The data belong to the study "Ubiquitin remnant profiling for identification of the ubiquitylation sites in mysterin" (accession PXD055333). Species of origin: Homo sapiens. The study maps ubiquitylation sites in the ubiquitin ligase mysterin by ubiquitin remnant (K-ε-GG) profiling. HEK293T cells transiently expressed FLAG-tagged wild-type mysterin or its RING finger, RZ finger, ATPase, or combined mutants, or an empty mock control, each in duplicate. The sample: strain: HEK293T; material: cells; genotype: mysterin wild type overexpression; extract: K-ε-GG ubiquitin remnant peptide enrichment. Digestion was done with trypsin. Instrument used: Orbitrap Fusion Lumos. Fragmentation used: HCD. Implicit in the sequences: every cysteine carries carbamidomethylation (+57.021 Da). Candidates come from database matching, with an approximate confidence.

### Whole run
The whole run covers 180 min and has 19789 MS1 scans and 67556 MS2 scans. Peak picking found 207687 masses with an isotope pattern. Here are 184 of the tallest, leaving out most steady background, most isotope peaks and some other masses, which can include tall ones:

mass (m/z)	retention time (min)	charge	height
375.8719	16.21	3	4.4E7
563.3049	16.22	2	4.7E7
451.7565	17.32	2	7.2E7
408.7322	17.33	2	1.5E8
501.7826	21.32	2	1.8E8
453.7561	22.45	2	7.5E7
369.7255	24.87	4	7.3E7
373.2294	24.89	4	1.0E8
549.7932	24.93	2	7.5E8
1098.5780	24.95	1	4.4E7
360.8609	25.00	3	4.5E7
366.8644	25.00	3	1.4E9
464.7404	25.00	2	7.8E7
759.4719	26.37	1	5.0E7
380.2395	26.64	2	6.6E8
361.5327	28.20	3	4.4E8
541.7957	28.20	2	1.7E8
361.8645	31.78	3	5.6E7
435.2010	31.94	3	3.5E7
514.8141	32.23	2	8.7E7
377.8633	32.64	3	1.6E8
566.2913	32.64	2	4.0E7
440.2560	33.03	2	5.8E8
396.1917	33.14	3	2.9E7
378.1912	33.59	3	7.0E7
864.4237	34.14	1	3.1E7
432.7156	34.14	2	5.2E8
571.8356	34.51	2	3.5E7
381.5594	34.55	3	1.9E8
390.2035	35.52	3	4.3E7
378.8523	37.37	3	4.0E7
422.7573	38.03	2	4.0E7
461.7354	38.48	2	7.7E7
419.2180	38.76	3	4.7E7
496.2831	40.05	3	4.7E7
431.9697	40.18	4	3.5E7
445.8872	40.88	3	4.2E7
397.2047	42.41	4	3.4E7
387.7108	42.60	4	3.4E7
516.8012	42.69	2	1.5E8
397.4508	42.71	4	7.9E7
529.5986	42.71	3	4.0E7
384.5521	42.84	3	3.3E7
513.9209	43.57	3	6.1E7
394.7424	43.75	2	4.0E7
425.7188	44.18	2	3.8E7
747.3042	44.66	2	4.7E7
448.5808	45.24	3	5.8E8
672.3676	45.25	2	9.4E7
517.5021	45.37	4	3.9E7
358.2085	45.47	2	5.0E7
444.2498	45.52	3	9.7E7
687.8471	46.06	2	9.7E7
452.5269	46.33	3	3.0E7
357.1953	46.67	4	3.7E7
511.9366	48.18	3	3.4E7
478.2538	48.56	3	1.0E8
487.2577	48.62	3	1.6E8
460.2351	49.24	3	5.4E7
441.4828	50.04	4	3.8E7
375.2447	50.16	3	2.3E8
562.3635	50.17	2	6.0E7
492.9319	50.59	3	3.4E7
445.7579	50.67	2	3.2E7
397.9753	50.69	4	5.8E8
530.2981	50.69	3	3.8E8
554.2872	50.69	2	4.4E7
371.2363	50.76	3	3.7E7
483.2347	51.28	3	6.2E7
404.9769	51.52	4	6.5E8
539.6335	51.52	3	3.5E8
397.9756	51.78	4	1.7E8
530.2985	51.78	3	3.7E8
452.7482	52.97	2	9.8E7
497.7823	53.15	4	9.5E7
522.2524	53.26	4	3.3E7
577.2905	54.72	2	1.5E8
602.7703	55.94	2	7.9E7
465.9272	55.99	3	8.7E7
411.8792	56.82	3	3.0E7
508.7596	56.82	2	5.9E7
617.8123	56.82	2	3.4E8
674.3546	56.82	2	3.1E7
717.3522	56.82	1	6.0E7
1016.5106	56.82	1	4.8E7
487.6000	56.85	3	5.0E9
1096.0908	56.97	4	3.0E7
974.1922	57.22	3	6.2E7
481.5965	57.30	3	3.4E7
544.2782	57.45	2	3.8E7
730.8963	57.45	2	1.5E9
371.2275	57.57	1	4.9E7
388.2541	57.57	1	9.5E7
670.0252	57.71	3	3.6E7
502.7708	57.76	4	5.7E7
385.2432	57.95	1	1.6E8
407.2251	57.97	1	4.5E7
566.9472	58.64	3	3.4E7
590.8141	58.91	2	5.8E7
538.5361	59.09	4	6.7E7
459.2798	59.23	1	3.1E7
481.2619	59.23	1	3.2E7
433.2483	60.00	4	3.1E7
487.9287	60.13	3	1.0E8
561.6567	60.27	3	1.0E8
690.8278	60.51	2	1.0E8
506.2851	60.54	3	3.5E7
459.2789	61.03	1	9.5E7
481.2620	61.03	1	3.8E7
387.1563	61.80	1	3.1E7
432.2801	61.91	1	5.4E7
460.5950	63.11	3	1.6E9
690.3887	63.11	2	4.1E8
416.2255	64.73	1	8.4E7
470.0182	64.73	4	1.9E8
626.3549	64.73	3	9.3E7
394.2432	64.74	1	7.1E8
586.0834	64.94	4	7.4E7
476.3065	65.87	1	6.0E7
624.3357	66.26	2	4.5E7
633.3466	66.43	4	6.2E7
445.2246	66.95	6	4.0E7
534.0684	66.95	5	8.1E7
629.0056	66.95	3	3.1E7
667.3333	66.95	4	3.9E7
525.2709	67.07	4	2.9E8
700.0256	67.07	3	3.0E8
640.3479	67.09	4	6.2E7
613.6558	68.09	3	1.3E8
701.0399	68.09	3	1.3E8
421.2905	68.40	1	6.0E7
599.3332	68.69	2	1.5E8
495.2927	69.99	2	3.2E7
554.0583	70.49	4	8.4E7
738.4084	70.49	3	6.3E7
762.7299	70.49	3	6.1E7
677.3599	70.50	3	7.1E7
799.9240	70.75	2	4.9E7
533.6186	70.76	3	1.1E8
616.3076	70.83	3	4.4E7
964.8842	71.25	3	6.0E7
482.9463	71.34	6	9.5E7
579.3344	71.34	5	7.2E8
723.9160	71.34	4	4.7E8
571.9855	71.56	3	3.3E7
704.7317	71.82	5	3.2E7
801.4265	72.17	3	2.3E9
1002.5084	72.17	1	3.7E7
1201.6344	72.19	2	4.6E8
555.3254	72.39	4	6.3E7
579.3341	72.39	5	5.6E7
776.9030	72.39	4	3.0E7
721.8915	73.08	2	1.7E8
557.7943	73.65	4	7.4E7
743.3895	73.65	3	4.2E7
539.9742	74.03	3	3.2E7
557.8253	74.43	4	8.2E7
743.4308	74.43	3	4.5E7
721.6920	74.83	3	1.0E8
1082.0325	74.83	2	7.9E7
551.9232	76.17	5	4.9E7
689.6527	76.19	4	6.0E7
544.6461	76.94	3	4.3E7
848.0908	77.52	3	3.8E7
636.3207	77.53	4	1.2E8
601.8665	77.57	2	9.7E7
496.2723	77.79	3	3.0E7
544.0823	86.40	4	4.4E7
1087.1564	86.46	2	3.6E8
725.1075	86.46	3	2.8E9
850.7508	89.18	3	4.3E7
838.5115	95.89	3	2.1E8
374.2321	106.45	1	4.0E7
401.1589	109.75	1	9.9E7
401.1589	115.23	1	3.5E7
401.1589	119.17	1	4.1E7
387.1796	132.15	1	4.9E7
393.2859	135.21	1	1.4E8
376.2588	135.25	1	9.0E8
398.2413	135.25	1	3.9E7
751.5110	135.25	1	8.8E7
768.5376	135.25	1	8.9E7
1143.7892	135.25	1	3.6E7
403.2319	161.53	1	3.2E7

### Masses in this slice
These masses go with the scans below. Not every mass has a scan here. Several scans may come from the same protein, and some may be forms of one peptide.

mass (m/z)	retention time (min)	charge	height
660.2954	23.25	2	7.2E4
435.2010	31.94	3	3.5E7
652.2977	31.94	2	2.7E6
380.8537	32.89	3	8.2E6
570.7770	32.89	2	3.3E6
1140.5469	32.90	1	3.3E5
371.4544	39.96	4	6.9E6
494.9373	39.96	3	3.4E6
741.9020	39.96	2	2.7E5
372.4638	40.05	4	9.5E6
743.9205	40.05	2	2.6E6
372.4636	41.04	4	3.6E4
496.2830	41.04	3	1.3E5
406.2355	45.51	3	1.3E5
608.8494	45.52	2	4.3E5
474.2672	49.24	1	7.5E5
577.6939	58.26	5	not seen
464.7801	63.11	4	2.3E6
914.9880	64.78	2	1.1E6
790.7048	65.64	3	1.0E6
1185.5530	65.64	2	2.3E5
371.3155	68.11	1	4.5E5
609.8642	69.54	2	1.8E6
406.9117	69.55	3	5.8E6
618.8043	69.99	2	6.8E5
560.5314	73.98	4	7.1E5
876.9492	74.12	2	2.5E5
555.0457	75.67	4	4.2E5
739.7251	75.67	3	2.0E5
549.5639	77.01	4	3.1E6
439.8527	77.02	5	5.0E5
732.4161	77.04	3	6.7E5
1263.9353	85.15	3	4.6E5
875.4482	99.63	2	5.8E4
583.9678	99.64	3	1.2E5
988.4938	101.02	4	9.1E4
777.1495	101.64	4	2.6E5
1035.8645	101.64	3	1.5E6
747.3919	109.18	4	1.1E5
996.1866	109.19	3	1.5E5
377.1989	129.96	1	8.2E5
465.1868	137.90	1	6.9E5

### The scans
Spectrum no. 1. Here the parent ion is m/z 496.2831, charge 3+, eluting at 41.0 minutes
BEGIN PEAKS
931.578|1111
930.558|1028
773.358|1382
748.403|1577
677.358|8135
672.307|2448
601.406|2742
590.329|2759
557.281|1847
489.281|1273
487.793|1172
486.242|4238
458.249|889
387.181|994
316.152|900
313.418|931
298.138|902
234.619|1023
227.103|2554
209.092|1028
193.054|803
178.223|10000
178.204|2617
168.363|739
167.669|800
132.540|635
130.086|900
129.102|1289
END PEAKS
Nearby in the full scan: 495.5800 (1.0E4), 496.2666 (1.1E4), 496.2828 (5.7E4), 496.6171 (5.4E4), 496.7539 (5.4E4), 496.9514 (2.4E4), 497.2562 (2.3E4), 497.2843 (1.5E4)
Potential peptides:
- RGGTNADTIK(gg)LVK: very likely
Peak identities: 129.102 y1-H2O; 130.086 y1-NH3; 234.619 b5-H2O 2+; 387.181 b8 2+; 458.249 a5; 486.242 b5; 557.281 b6; 601.406 y4; 672.307 b7; 773.358 b8; 930.558 y7

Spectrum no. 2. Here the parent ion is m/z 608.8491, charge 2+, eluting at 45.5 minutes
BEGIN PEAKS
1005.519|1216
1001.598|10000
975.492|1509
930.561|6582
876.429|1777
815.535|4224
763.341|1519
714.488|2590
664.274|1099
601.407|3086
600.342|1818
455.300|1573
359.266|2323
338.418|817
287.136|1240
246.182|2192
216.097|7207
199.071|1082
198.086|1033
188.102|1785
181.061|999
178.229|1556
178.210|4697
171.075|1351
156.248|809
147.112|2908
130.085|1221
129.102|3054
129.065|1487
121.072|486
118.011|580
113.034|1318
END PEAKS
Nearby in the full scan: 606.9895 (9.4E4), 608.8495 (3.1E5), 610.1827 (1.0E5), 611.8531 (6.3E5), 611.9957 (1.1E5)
Compared with scan 1, the neutral mass is about 270.14 Da lighter. The peaks in common include that scan's y4 and y7. Moved by the same mass: scan 1's b5 to 216.097 (b2 here), b6 to 287.136 (b3 here).
Potential peptides:
- TNADTIK(gg)LVK: near certain
Peak identities: 129.102 y1-H2O; 130.085 y1-NH3; 147.112 y1; 188.102 a2; 198.086 b2-H2O; 199.071 b2-NH3; 216.097 b2; 246.182 y2; 287.136 b3; 359.266 y3; 455.300 internal-K(gg)LV; 600.342 precursor-NH3 2+; 601.407 y4; 714.488 y5; 815.535 y6; 930.561 y7; 1001.598 y8

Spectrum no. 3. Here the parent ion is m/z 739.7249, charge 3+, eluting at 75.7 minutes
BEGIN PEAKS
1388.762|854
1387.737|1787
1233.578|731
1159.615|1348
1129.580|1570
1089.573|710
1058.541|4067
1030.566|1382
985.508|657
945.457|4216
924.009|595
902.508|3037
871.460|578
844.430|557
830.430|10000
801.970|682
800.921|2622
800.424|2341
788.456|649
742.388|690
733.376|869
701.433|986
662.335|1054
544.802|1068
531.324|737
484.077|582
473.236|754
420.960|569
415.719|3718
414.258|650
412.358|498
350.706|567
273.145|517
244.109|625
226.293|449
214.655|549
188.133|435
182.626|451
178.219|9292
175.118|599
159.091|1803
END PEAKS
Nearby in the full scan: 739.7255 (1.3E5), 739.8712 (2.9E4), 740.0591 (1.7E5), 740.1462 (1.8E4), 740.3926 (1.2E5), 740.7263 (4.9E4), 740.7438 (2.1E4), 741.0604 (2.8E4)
Potential peptides:
- KVGFVGISNWALDPAK(gg)MNR: near certain
Peak identities: 159.091 immonium W; 175.118 y1; 414.258 b4-H2O; 415.719 y6 2+; 473.236 y7 2+; 531.324 b5; 544.802 b10 2+; 662.335 y4; 701.433 b7; 733.376 y5; 788.456 b8; 830.430 y6; 902.508 b9; 945.457 y7; 1058.541 y8; 1129.580 y9; 1159.615 b11; 1387.737 b13

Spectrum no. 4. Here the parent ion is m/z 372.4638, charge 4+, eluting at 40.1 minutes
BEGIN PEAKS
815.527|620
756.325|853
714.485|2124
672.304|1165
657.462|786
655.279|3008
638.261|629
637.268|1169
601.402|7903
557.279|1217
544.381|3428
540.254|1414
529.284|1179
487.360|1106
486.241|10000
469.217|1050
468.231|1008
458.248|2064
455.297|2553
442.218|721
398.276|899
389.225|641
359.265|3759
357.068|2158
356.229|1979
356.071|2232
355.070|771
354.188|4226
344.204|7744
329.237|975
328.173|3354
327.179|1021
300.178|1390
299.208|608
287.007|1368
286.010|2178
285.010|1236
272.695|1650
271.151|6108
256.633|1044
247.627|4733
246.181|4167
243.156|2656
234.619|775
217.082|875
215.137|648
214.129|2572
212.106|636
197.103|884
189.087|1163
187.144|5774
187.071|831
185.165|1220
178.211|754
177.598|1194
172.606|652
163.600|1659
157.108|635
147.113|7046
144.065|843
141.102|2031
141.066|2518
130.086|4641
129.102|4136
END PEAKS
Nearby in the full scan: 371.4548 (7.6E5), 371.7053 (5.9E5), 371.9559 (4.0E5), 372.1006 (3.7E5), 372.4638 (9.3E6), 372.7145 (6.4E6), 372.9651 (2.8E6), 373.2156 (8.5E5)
The same neutral mass as scan 1, in a different charge state. The peaks in common include that scan's b5, b6, b7 and y4.
Potential peptides:
- RGGTNADTIK(gg)LVK: near certain
Peak identities: 129.102 y1-H2O; 130.086 y1-NH3; 147.113 y1; 177.598 b4-H2O 2+; 187.071 internal-AD; 187.144 internal-TI-CO; 189.087 internal-DT-CO; 197.103 b2-NH3; 214.129 b2; 215.137 internal-TI; 217.082 internal-DT; 234.619 b5-H2O 2+; 243.156 a3; 246.181 y2; 271.151 b3; 354.188 b4-H2O; 356.229 internal-IK(gg); 359.265 y3; 455.297 internal-K(gg)LV; 458.248 a5; 468.231 b5-H2O; 469.217 b5-NH3; 486.241 b5; 529.284 a6; 540.254 b6-NH3; 557.279 b6; 601.402 y4; 655.279 b7-NH3; 672.304 b7; 714.485 y5; 756.325 b8-NH3; 815.527 y6

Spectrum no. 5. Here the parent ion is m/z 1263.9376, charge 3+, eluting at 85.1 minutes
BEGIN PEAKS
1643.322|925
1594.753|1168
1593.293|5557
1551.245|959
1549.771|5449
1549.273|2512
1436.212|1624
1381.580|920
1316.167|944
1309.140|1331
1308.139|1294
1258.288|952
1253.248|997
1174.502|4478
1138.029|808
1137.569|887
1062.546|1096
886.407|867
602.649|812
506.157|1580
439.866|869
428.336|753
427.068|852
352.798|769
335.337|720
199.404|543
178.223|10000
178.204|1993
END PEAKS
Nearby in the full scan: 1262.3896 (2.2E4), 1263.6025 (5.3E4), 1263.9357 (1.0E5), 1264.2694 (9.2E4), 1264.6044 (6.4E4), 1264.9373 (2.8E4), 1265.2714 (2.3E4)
Potential peptides:
- CSEEVSPMQLIKQNIFGPSQK(gg)VPGGEQEDAESR via the M+1 peak: long shot
- CSEEVSPMQLIK(gg)QNIFGPSQKVPGGEQEDAESR via the M+1 peak: long shot
Same sequence; the site is what is uncertain.
Peak identities, assuming the first: 506.157 b4; 1137.569 b20 2+; 1174.502 y11; 1308.139 b22 2+; 1549.273 y27 2+; 1549.771 y27 2+ M+1

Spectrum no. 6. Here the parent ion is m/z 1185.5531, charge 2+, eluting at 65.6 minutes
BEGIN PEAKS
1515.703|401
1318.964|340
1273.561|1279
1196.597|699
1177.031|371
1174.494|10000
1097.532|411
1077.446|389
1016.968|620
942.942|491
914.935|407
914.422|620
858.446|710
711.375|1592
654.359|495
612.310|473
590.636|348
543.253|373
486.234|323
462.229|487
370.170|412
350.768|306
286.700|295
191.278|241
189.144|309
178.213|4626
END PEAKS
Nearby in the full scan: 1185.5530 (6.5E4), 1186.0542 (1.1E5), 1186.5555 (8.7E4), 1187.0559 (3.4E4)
Potential peptides:
- (pyro)-QNIFGPSQK(gg)VPGGEQEDAESR: very likely
Peak identities: 370.170 internal-GPSQ; 462.229 y4; 486.234 b4; 543.253 b5; 654.359 internal-PSQK(gg)V; 914.422 y16 2+; 942.942 y17 2+; 1077.446 y10; 1097.532 b9; 1174.494 y11; 1177.031 precursor-NH3 2+; 1196.597 b10; 1273.561 y12; 1515.703 y13

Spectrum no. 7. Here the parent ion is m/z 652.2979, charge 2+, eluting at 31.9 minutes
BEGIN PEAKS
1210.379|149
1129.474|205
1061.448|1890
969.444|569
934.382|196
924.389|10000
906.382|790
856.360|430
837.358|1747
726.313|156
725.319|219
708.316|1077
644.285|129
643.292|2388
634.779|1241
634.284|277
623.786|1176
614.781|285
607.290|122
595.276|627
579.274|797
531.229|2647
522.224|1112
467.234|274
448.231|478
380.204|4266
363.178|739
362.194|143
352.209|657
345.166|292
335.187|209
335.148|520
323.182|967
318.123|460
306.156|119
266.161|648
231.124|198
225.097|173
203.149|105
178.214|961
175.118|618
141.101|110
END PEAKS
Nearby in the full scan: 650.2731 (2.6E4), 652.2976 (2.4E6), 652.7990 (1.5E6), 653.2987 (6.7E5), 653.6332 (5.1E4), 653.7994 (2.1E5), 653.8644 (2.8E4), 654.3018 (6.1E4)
Potential peptides:
- K(gg)HSEEMICR: near certain
Peak identities: 175.118 y1; 225.097 internal-HS; 318.123 y2-NH3; 335.148 y2; 352.209 a2; 362.194 b2-H2O; 363.178 b2-NH3; 380.204 b2; 448.231 y3; 467.234 b3; 522.224 y8-H2O 2+; 531.229 y8 2+; 579.274 y4; 643.292 precursor-H2O 2+; 708.316 y5; 725.319 b5; 837.358 y6; 856.360 b6; 906.382 y7-H2O; 924.389 y7; 969.444 b7; 1061.448 y8; 1129.474 b8

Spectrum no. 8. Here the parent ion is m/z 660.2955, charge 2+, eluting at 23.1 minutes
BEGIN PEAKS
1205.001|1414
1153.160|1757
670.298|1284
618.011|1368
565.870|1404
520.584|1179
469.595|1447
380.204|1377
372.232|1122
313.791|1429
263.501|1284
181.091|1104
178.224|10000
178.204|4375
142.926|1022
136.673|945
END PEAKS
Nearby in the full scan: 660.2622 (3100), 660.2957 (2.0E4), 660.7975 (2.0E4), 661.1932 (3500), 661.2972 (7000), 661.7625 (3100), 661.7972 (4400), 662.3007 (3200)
Potential peptides:
- K(gg)HSEEM(ox)ICR: toss-up
Peak identities: 380.204 b2

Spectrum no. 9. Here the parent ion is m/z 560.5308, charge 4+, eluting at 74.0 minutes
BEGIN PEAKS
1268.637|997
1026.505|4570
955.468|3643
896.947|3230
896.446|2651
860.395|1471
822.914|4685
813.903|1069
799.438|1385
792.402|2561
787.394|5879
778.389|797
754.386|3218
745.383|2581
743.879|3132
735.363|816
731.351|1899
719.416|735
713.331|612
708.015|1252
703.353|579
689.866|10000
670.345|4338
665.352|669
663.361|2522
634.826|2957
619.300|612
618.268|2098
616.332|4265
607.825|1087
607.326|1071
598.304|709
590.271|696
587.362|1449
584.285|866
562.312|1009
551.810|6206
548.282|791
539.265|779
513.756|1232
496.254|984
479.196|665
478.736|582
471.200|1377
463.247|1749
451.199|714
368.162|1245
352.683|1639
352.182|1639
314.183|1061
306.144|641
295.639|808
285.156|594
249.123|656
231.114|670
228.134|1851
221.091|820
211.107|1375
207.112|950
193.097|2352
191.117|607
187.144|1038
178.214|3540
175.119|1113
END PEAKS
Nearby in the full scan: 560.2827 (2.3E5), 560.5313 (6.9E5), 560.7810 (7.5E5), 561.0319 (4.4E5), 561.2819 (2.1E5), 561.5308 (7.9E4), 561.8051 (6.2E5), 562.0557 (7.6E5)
Potential peptides:
- VQGYFASFAK(gg)AYETVCKR: near certain
Peak identities: 175.119 y1; 193.097 internal-GY-CO; 211.107 b2-NH3; 221.091 internal-GY; 228.134 b2; 285.156 b3; 306.144 internal-FAS; 314.183 internal-AK(gg); 368.162 internal-GYF; 463.247 y3; 496.254 y11 3+; 513.756 y8 2+; 548.282 internal-SFAK(gg); 562.312 y4; 598.304 b10-H2O 2+; 634.826 y9 2+; 663.361 y5; 670.345 y10 2+; 735.363 y11-NH3 2+; 743.879 y11 2+; 778.389 y12-H2O 2+; 787.394 y12 2+; 792.402 y6; 813.903 y13-H2O 2+; 822.914 y13 2+; 896.446 y14 2+; 896.947 y14 2+ M+1; 955.468 y7; 1026.505 y8; 1268.637 y9

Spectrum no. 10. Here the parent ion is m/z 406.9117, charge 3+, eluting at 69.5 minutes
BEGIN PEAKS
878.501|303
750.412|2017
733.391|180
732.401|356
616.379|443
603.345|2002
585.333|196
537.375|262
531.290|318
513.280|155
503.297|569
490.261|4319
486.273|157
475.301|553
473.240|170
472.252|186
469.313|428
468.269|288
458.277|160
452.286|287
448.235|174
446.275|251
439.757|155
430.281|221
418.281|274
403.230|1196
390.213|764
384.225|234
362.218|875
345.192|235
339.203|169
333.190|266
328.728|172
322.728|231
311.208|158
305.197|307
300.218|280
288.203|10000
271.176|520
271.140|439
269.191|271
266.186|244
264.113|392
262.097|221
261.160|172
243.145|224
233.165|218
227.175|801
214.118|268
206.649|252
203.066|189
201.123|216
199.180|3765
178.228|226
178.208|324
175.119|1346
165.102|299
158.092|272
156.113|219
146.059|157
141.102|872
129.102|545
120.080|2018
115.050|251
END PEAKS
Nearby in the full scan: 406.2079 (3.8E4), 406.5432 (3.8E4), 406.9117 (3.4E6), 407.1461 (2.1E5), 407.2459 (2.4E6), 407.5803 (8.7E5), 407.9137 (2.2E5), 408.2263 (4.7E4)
Potential peptides:
- LIK(gg)FLSDLR: near certain
Peak identities: 120.080 immonium F; 158.092 y1-NH3; 175.119 y1; 199.180 a2; 201.123 internal-LS; 203.066 internal-SD; 227.175 b2; 233.165 internal-FL-CO; 261.160 internal-FL; 271.176 y2-NH3; 288.203 y2; 362.218 internal-K(gg)F-CO; 390.213 internal-K(gg)F; 403.230 y3; 452.286 b3-NH3; 469.313 b3; 472.252 y4-H2O; 490.261 y4; 503.297 internal-IK(gg)F; 585.333 y5-H2O; 603.345 y5; 616.379 b4; 732.401 y6-H2O; 733.391 y6-NH3; 750.412 y6

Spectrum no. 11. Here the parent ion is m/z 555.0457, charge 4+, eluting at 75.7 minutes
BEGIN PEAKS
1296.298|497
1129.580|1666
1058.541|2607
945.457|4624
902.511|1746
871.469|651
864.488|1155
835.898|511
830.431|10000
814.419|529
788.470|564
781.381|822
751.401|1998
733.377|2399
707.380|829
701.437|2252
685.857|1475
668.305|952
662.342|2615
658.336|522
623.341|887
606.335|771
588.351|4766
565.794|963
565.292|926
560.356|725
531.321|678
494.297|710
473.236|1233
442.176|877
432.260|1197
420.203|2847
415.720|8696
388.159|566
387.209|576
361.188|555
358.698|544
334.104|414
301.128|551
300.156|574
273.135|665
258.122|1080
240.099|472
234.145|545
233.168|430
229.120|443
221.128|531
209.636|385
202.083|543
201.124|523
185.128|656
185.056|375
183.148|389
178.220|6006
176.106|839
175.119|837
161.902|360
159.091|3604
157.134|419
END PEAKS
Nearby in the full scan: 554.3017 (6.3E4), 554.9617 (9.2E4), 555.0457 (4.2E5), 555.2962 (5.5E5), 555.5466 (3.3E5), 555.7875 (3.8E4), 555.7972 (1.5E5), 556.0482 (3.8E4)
Same neutral mass as scan 3, at another charge and at about the same time. Shared peaks include that scan's y4, y5, y6, y6 2+, y7, y7 2+, y8 and y9.
Potential peptides:
- KVGFVGISNWALDPAK(gg)MNR: near certain
Peak identities: 157.134 internal-AL-CO; 159.091 immonium W; 175.119 y1; 185.128 internal-AL; 201.124 internal-IS; 202.083 internal-SN; 229.120 internal-LD; 258.122 internal-WA; 273.135 internal-NW-CO; 300.156 internal-ALD; 301.128 internal-NW; 361.188 internal-GFVG; 388.159 internal-SNW; 415.720 y6 2+; 420.203 y3; 432.260 b4; 473.236 y7 2+; 560.356 a6; 565.292 y9 2+; 565.794 y9 2+ M+1; 588.351 b6; 658.336 y10 2+; 662.342 y4; 685.857 b13-NH3 2+; 701.437 b7; 733.377 y5; 788.470 b8; 830.431 y6; 902.511 b9; 945.457 y7; 1058.541 y8; 1129.580 y9

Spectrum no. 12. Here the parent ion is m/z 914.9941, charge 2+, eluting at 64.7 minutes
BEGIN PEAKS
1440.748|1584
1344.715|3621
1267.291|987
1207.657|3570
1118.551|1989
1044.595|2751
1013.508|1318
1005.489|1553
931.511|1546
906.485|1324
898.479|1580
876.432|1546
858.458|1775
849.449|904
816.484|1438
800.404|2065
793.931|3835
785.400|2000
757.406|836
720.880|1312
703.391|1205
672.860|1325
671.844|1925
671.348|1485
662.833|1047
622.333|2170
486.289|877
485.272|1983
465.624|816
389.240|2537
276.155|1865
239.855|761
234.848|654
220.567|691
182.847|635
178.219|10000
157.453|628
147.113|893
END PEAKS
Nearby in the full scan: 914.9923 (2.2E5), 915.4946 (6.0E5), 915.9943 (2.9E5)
Potential peptides:
- LEK(gg)HYLDINTVLEK: near certain
Peak identities: 147.113 y1; 276.155 y2; 389.240 y3; 485.272 b3; 622.333 b4; 662.833 b10-NH3 2+; 671.348 b10 2+; 671.844 b10 2+ M+1; 672.860 y11 2+; 720.880 b11 2+; 785.400 b5; 793.931 y12 2+; 816.484 y7; 849.449 y13-H2O 2+; 858.458 y13 2+; 898.479 b6; 906.485 precursor-NH3 2+; 931.511 y8; 1013.508 b7; 1044.595 y9; 1207.657 y10; 1344.715 y11; 1440.748 b11

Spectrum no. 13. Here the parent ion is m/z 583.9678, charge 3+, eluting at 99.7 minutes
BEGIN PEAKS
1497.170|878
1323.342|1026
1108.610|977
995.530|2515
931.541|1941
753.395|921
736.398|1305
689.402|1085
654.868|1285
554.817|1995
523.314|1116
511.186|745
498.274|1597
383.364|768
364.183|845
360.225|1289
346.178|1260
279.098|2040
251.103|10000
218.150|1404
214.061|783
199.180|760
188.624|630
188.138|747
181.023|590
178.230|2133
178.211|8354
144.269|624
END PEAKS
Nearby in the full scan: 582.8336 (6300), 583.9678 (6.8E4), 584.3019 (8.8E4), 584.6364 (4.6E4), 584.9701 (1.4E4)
Potential peptides:
- DYYSLIK(gg)M(ox)VFAAAK: near certain
Peak identities: 218.150 y2; 251.103 a2; 279.098 b2; 360.225 y4; 498.274 y8 2+; 511.186 b4-H2O; 554.817 y9 2+; 654.868 y11 2+; 736.398 y12 2+; 753.395 y7; 995.530 y8; 1108.610 y9

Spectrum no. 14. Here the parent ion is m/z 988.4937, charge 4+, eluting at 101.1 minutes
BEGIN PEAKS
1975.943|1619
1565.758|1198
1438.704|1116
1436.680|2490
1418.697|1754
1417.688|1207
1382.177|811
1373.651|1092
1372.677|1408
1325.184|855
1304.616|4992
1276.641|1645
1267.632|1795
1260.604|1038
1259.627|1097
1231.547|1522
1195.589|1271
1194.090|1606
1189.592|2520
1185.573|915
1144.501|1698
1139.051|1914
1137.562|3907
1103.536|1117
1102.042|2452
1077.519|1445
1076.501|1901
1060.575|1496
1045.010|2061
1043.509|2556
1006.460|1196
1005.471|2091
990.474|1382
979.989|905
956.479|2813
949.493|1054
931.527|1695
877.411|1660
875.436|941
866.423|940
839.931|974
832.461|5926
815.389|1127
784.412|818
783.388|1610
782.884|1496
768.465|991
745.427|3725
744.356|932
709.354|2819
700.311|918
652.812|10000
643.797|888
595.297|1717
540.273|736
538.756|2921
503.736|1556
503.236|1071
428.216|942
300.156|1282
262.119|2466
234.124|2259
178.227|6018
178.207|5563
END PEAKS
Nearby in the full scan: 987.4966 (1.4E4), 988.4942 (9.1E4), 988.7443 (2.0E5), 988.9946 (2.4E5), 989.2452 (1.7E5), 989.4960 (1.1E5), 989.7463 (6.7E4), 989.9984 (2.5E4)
Potential peptides:
- NFSGKDDIQALDIFLANLPEAK(gg)CSEEVSPM(ox)QLIK: near certain
Peak identities: 234.124 a2; 262.119 b2; 300.156 internal-ALD; 428.216 internal-DIQA; 503.236 b9 2+; 538.756 b10 2+; 595.297 b11 2+; 643.797 b12-H2O 2+; 652.812 b12 2+; 700.311 internal-PEAK(gg)C; 709.354 b13 2+; 745.427 y6; 768.465 y7-CH4SO; 782.884 b14 2+; 783.388 b14 2+ M+1; 832.461 y7; 866.423 b16-NH3 2+; 875.436 y14 2+; 877.411 b8; 931.527 y8; 979.989 b18-NH3 2+; 1005.471 b9; 1045.010 y17 2+; 1060.575 y9; 1076.501 b10; 1102.042 y18 2+; 1137.562 y19 2+; 1185.573 y20-NH3 2+; 1189.592 b11; 1194.090 y20 2+; 1259.627 y11-NH3; 1267.632 y21 2+; 1276.641 y11; 1304.616 b12; 1372.677 b24-H2O 2+; 1417.688 b13; 1418.697 b13 M+1; 1436.680 y12; 1975.943 y16

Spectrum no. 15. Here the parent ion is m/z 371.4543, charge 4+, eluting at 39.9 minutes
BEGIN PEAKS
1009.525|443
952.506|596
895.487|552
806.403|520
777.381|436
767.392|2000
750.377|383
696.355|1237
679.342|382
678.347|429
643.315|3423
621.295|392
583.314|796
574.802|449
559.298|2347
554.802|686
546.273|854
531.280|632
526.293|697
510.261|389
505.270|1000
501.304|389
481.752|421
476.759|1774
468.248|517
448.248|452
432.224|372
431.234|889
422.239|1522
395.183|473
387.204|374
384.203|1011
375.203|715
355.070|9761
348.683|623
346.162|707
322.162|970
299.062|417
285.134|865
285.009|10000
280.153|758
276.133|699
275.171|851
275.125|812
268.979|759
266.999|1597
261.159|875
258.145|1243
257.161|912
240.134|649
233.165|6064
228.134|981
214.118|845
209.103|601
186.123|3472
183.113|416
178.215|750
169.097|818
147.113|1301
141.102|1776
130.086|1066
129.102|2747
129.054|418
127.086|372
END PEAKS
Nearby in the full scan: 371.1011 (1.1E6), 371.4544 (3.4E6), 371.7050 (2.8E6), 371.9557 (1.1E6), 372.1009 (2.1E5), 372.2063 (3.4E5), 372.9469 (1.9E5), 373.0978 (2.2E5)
Potential peptides:
- FINVK(gg)AHHFQK: near certain
Peak identities: 129.102 y1-H2O; 130.086 y1-NH3; 147.113 y1; 233.165 a2; 257.161 y2-H2O; 258.145 y2-NH3; 261.159 b2; 275.171 y2; 280.153 y4 2+; 346.162 internal-AHH; 348.683 y5 2+; 375.203 b3; 384.203 y6 2+; 422.239 y3; 505.270 y7 2+; 531.280 b8 2+; 554.802 y8 2+; 559.298 y4; 696.355 y5; 750.377 y6-NH3; 767.392 y6; 1009.525 y7

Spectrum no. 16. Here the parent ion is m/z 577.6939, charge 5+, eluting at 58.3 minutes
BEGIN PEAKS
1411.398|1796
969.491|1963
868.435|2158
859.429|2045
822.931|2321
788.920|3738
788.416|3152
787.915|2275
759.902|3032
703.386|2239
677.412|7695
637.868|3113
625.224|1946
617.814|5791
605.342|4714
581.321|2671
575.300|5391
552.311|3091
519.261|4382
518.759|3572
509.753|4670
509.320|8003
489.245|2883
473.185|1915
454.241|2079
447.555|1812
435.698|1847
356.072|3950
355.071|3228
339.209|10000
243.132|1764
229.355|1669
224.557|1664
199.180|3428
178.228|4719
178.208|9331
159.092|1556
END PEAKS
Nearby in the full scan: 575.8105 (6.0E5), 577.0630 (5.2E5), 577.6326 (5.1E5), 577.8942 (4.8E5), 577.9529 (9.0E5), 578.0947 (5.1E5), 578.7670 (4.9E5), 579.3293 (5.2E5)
Potential peptides:
- M(ox)PLK(gg)TLHPLLEDGCIEDDPAPHKK: very likely
Peak identities: 243.132 internal-LE; 339.209 y6 2+; 454.241 y8 2+; 509.320 y4; 509.753 y9-H2O 2+; 518.759 y9 2+; 519.261 y9 2+ M+1; 575.300 y10 2+; 581.321 b9 2+; 637.868 b10 2+; 677.412 y6; 759.902 b12 2+; 788.416 b13 2+; 788.920 b13 2+ M+1; 859.429 b14-H2O 2+; 868.435 b14 2+

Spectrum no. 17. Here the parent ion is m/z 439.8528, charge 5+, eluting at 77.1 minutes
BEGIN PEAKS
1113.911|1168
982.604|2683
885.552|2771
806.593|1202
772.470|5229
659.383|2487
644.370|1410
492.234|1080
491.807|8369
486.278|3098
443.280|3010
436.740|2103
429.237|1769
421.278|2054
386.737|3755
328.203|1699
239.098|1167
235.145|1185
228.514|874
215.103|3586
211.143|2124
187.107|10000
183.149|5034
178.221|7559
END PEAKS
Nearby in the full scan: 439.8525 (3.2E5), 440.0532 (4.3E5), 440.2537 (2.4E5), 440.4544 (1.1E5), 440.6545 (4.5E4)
Potential peptides:
- DVVYK(gg)HFPIPLINRLEK: very likely
Peak identities: 183.149 internal-PI-CO; 187.107 a2; 211.143 internal-PI; 215.103 b2; 328.203 y8 3+; 386.737 y6 2+; 421.278 internal-PIPL; 443.280 y7 2+; 491.807 y8 2+; 659.383 y5; 772.470 y6; 885.552 y7; 982.604 y8

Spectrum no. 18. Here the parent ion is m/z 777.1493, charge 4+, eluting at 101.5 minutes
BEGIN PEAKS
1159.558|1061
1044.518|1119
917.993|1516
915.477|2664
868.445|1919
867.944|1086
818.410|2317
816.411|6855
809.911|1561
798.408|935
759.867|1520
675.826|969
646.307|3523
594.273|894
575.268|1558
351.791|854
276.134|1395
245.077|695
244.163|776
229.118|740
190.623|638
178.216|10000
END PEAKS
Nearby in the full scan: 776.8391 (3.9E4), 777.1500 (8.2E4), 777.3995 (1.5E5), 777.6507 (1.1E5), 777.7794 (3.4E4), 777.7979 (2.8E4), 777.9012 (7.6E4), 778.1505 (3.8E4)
Potential peptides:
- FQQGK(gg)DLQQYVSVVVLDEVGLAEDSPK: very likely
Peak identities: 229.118 internal-DL; 244.163 y2; 245.077 internal-DE; 276.134 b2; 575.268 y5; 646.307 y6; 675.826 b10 2+; 759.867 b12-H2O 2+; 798.408 y8-H2O; 816.411 y8; 818.410 b13 2+; 867.944 b14 2+; 868.445 b14 2+ M+1; 915.477 y9; 1044.518 y10; 1159.558 y11

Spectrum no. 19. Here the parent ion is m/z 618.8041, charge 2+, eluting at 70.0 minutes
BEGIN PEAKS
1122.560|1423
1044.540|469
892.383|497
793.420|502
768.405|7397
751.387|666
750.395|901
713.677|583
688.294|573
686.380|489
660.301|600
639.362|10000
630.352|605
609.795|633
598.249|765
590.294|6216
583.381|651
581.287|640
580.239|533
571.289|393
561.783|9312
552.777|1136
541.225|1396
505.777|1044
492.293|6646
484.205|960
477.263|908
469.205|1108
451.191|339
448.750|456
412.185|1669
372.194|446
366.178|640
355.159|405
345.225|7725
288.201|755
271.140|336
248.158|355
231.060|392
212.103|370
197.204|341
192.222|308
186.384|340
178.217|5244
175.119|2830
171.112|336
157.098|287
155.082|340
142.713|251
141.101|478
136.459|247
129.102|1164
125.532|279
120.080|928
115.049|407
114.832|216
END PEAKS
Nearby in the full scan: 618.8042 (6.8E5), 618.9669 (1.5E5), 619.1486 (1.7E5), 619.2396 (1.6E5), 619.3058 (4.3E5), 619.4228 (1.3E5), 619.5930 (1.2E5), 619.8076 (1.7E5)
Potential peptides:
- (pyro)-QDK(gg)EFFGLR: near certain
Peak identities: 120.080 immonium F; 171.112 internal-GL; 175.119 y1; 288.201 y2; 345.225 y3; 451.191 b3-H2O; 469.205 b3; 492.293 y4; 505.777 y7 2+; 580.239 b4-H2O; 598.249 b4; 609.795 precursor-H2O 2+; 639.362 y5; 750.395 y6-H2O; 768.405 y6; 892.383 b6

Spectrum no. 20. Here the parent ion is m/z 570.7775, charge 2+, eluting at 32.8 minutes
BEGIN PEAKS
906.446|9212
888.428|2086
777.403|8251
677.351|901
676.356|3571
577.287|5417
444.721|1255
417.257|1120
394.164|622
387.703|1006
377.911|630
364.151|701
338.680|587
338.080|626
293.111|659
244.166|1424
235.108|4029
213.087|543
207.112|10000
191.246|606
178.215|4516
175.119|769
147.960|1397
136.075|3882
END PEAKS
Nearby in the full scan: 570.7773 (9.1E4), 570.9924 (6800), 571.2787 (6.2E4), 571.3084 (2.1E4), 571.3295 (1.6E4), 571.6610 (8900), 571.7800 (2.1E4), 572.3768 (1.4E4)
Potential peptides:
- AYETVCK(gg)R: near certain
Peak identities: 136.075 immonium Y; 175.119 y1; 207.112 a2; 235.108 b2; 293.111 internal-YE; 338.680 y4 2+; 364.151 b3; 417.257 y2; 444.721 y6-H2O 2+; 577.287 y3; 676.356 y4; 777.403 y5; 888.428 y6-H2O; 906.446 y6

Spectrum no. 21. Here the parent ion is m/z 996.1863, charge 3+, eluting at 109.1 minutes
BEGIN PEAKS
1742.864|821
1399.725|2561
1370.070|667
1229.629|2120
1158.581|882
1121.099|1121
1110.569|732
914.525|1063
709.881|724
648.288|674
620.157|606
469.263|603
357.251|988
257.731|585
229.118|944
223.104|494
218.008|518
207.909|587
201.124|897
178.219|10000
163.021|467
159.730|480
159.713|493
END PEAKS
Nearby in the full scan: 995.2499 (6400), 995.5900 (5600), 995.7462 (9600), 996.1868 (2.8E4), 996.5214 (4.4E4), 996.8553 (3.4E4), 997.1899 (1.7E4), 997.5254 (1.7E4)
Potential peptides:
- DLQQYVSVVVLDEVGLAEDSPK(gg)MPLK: very likely
Peak identities: 201.124 a2; 229.118 b2; 357.251 y3; 914.525 y7; 1158.581 y9; 1229.629 y10; 1399.725 y12; 1742.864 y15

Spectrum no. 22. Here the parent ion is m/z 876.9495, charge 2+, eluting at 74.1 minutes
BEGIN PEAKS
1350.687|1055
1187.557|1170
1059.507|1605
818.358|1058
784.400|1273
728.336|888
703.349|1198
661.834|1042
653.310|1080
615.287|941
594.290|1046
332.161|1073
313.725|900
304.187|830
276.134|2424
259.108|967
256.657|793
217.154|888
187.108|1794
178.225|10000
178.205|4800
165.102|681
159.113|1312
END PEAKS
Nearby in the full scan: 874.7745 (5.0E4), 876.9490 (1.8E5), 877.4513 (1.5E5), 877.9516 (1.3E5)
Potential peptides:
- FQQGK(gg)DLQQYVSVV: very likely
Peak identities: 217.154 y2; 259.108 b2-NH3; 276.134 b2; 304.187 y3; 594.290 b9 2+; 703.349 b5; 1059.507 b8; 1187.557 b9

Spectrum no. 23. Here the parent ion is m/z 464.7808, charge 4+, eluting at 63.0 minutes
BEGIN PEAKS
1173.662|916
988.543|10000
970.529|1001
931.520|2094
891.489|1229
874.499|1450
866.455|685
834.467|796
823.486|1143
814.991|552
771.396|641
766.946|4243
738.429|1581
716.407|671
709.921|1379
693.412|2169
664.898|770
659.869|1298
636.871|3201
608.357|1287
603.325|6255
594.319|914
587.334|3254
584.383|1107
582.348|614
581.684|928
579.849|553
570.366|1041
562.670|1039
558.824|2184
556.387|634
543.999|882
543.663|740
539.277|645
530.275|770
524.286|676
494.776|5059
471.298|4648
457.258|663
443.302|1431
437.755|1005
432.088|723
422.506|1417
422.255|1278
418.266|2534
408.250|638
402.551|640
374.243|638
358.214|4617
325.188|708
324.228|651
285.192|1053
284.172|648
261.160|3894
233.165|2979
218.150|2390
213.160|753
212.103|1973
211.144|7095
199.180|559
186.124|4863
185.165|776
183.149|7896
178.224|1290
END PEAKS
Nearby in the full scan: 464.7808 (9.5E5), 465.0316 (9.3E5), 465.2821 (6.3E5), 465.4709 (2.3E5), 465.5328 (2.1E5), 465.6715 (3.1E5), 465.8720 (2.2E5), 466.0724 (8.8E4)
Potential peptides:
- IPLFLVGKPGSSK(gg)SLAK: near certain
Peak identities: 183.149 a2; 185.165 internal-LV-CO; 186.124 internal-GK; 211.144 b2; 213.160 internal-LV; 218.150 y2; 233.165 internal-LF-CO; 261.160 internal-LF; 285.192 internal-VGK; 324.228 b3; 358.214 internal-PLF; 374.243 internal-LFL; 418.266 y4; 443.302 a4; 471.298 b4; 494.776 y9 2+; 556.387 a5; 558.824 y10 2+; 570.366 internal-PLFLV; 581.684 y16 3+; 584.383 b5; 587.334 y11 2+; 636.871 y12 2+; 693.412 y13 2+; 766.946 y14 2+; 823.486 y15 2+; 834.467 y7; 891.489 y8; 970.529 y9-H2O; 988.543 y9; 1173.662 y11

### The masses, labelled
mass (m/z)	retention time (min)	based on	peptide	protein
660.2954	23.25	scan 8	K(gg)HSEEM(ox)ICR (uncertain)	RNF213, if the peptide is right
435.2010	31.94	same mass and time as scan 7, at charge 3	K(gg)HSEEMICR	RNF213
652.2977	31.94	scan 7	K(gg)HSEEMICR	RNF213
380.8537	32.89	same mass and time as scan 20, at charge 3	AYETVCK(gg)R	RNF213
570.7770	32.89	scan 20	AYETVCK(gg)R	RNF213
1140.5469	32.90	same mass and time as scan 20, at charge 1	AYETVCK(gg)R	RNF213
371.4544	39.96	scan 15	FINVK(gg)AHHFQK	RNF213
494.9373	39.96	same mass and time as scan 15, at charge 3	FINVK(gg)AHHFQK	RNF213
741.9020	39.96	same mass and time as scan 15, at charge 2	FINVK(gg)AHHFQK	RNF213
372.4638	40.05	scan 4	RGGTNADTIK(gg)LVK	RNF213
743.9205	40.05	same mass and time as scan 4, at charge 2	RGGTNADTIK(gg)LVK	RNF213
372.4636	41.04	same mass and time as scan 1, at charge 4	RGGTNADTIK(gg)LVK	RNF213
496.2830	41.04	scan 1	RGGTNADTIK(gg)LVK	RNF213
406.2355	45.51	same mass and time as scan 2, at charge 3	TNADTIK(gg)LVK	RNF213
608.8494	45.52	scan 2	TNADTIK(gg)LVK	RNF213
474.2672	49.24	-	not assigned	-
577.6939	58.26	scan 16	M(ox)PLK(gg)TLHPLLEDGCIEDDPAPHKK	RNF213
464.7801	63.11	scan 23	IPLFLVGKPGSSK(gg)SLAK	RNF213
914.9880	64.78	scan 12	LEK(gg)HYLDINTVLEK	RNF213
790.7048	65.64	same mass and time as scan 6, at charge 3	(pyro)-QNIFGPSQK(gg)VPGGEQEDAESR	RNF213
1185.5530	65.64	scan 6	(pyro)-QNIFGPSQK(gg)VPGGEQEDAESR	RNF213
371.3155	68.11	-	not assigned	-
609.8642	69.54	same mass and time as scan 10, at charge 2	LIK(gg)FLSDLR	RNF213
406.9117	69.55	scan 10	LIK(gg)FLSDLR	RNF213
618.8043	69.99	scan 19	(pyro)-QDK(gg)EFFGLR	RNF213
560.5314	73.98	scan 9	VQGYFASFAK(gg)AYETVCKR	RNF213
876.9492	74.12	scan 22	FQQGK(gg)DLQQYVSVV	RNF213
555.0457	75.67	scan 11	KVGFVGISNWALDPAK(gg)MNR	RNF213
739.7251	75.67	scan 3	KVGFVGISNWALDPAK(gg)MNR	RNF213
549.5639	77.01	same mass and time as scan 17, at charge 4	DVVYK(gg)HFPIPLINRLEK	RNF213
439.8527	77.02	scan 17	DVVYK(gg)HFPIPLINRLEK	RNF213
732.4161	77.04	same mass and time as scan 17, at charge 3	DVVYK(gg)HFPIPLINRLEK	RNF213
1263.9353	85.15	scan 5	CSEEVSPMQLIKQNIFGPSQK(gg)VPGGEQEDAESR via the M+1 peak (only a guess)	RNF213, if the peptide is right
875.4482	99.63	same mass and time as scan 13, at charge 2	DYYSLIK(gg)M(ox)VFAAAK	RNF213
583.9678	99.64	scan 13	DYYSLIK(gg)M(ox)VFAAAK	RNF213
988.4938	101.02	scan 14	NFSGKDDIQALDIFLANLPEAK(gg)CSEEVSPM(ox)QLIK	RNF213
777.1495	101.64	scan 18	FQQGK(gg)DLQQYVSVVVLDEVGLAEDSPK	RNF213
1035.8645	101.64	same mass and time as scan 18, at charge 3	FQQGK(gg)DLQQYVSVVVLDEVGLAEDSPK	RNF213
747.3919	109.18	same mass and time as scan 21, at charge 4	DLQQYVSVVVLDEVGLAEDSPK(gg)MPLK	RNF213
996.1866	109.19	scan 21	DLQQYVSVVVLDEVGLAEDSPK(gg)MPLK	RNF213
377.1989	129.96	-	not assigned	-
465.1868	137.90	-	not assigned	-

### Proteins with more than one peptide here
- Scans 1, 2, 3, 4, 6, 7, 9, 10, 11, 12, 13, 14, 15, 16, 17, 18, 19, 20, 21, 22 and 23: 19 peptides of E3 ubiquitin-protein ligase RNF213 (RNF213, Q63HN8). These scans cover residues 2429-2450, 2529-2537, 2763-2779, 2828-2896, 2928-2968, 2986-3040, 3155-3182 and 3198-3208 of its 5207 residues. Scans 5 and 8 may belong here too.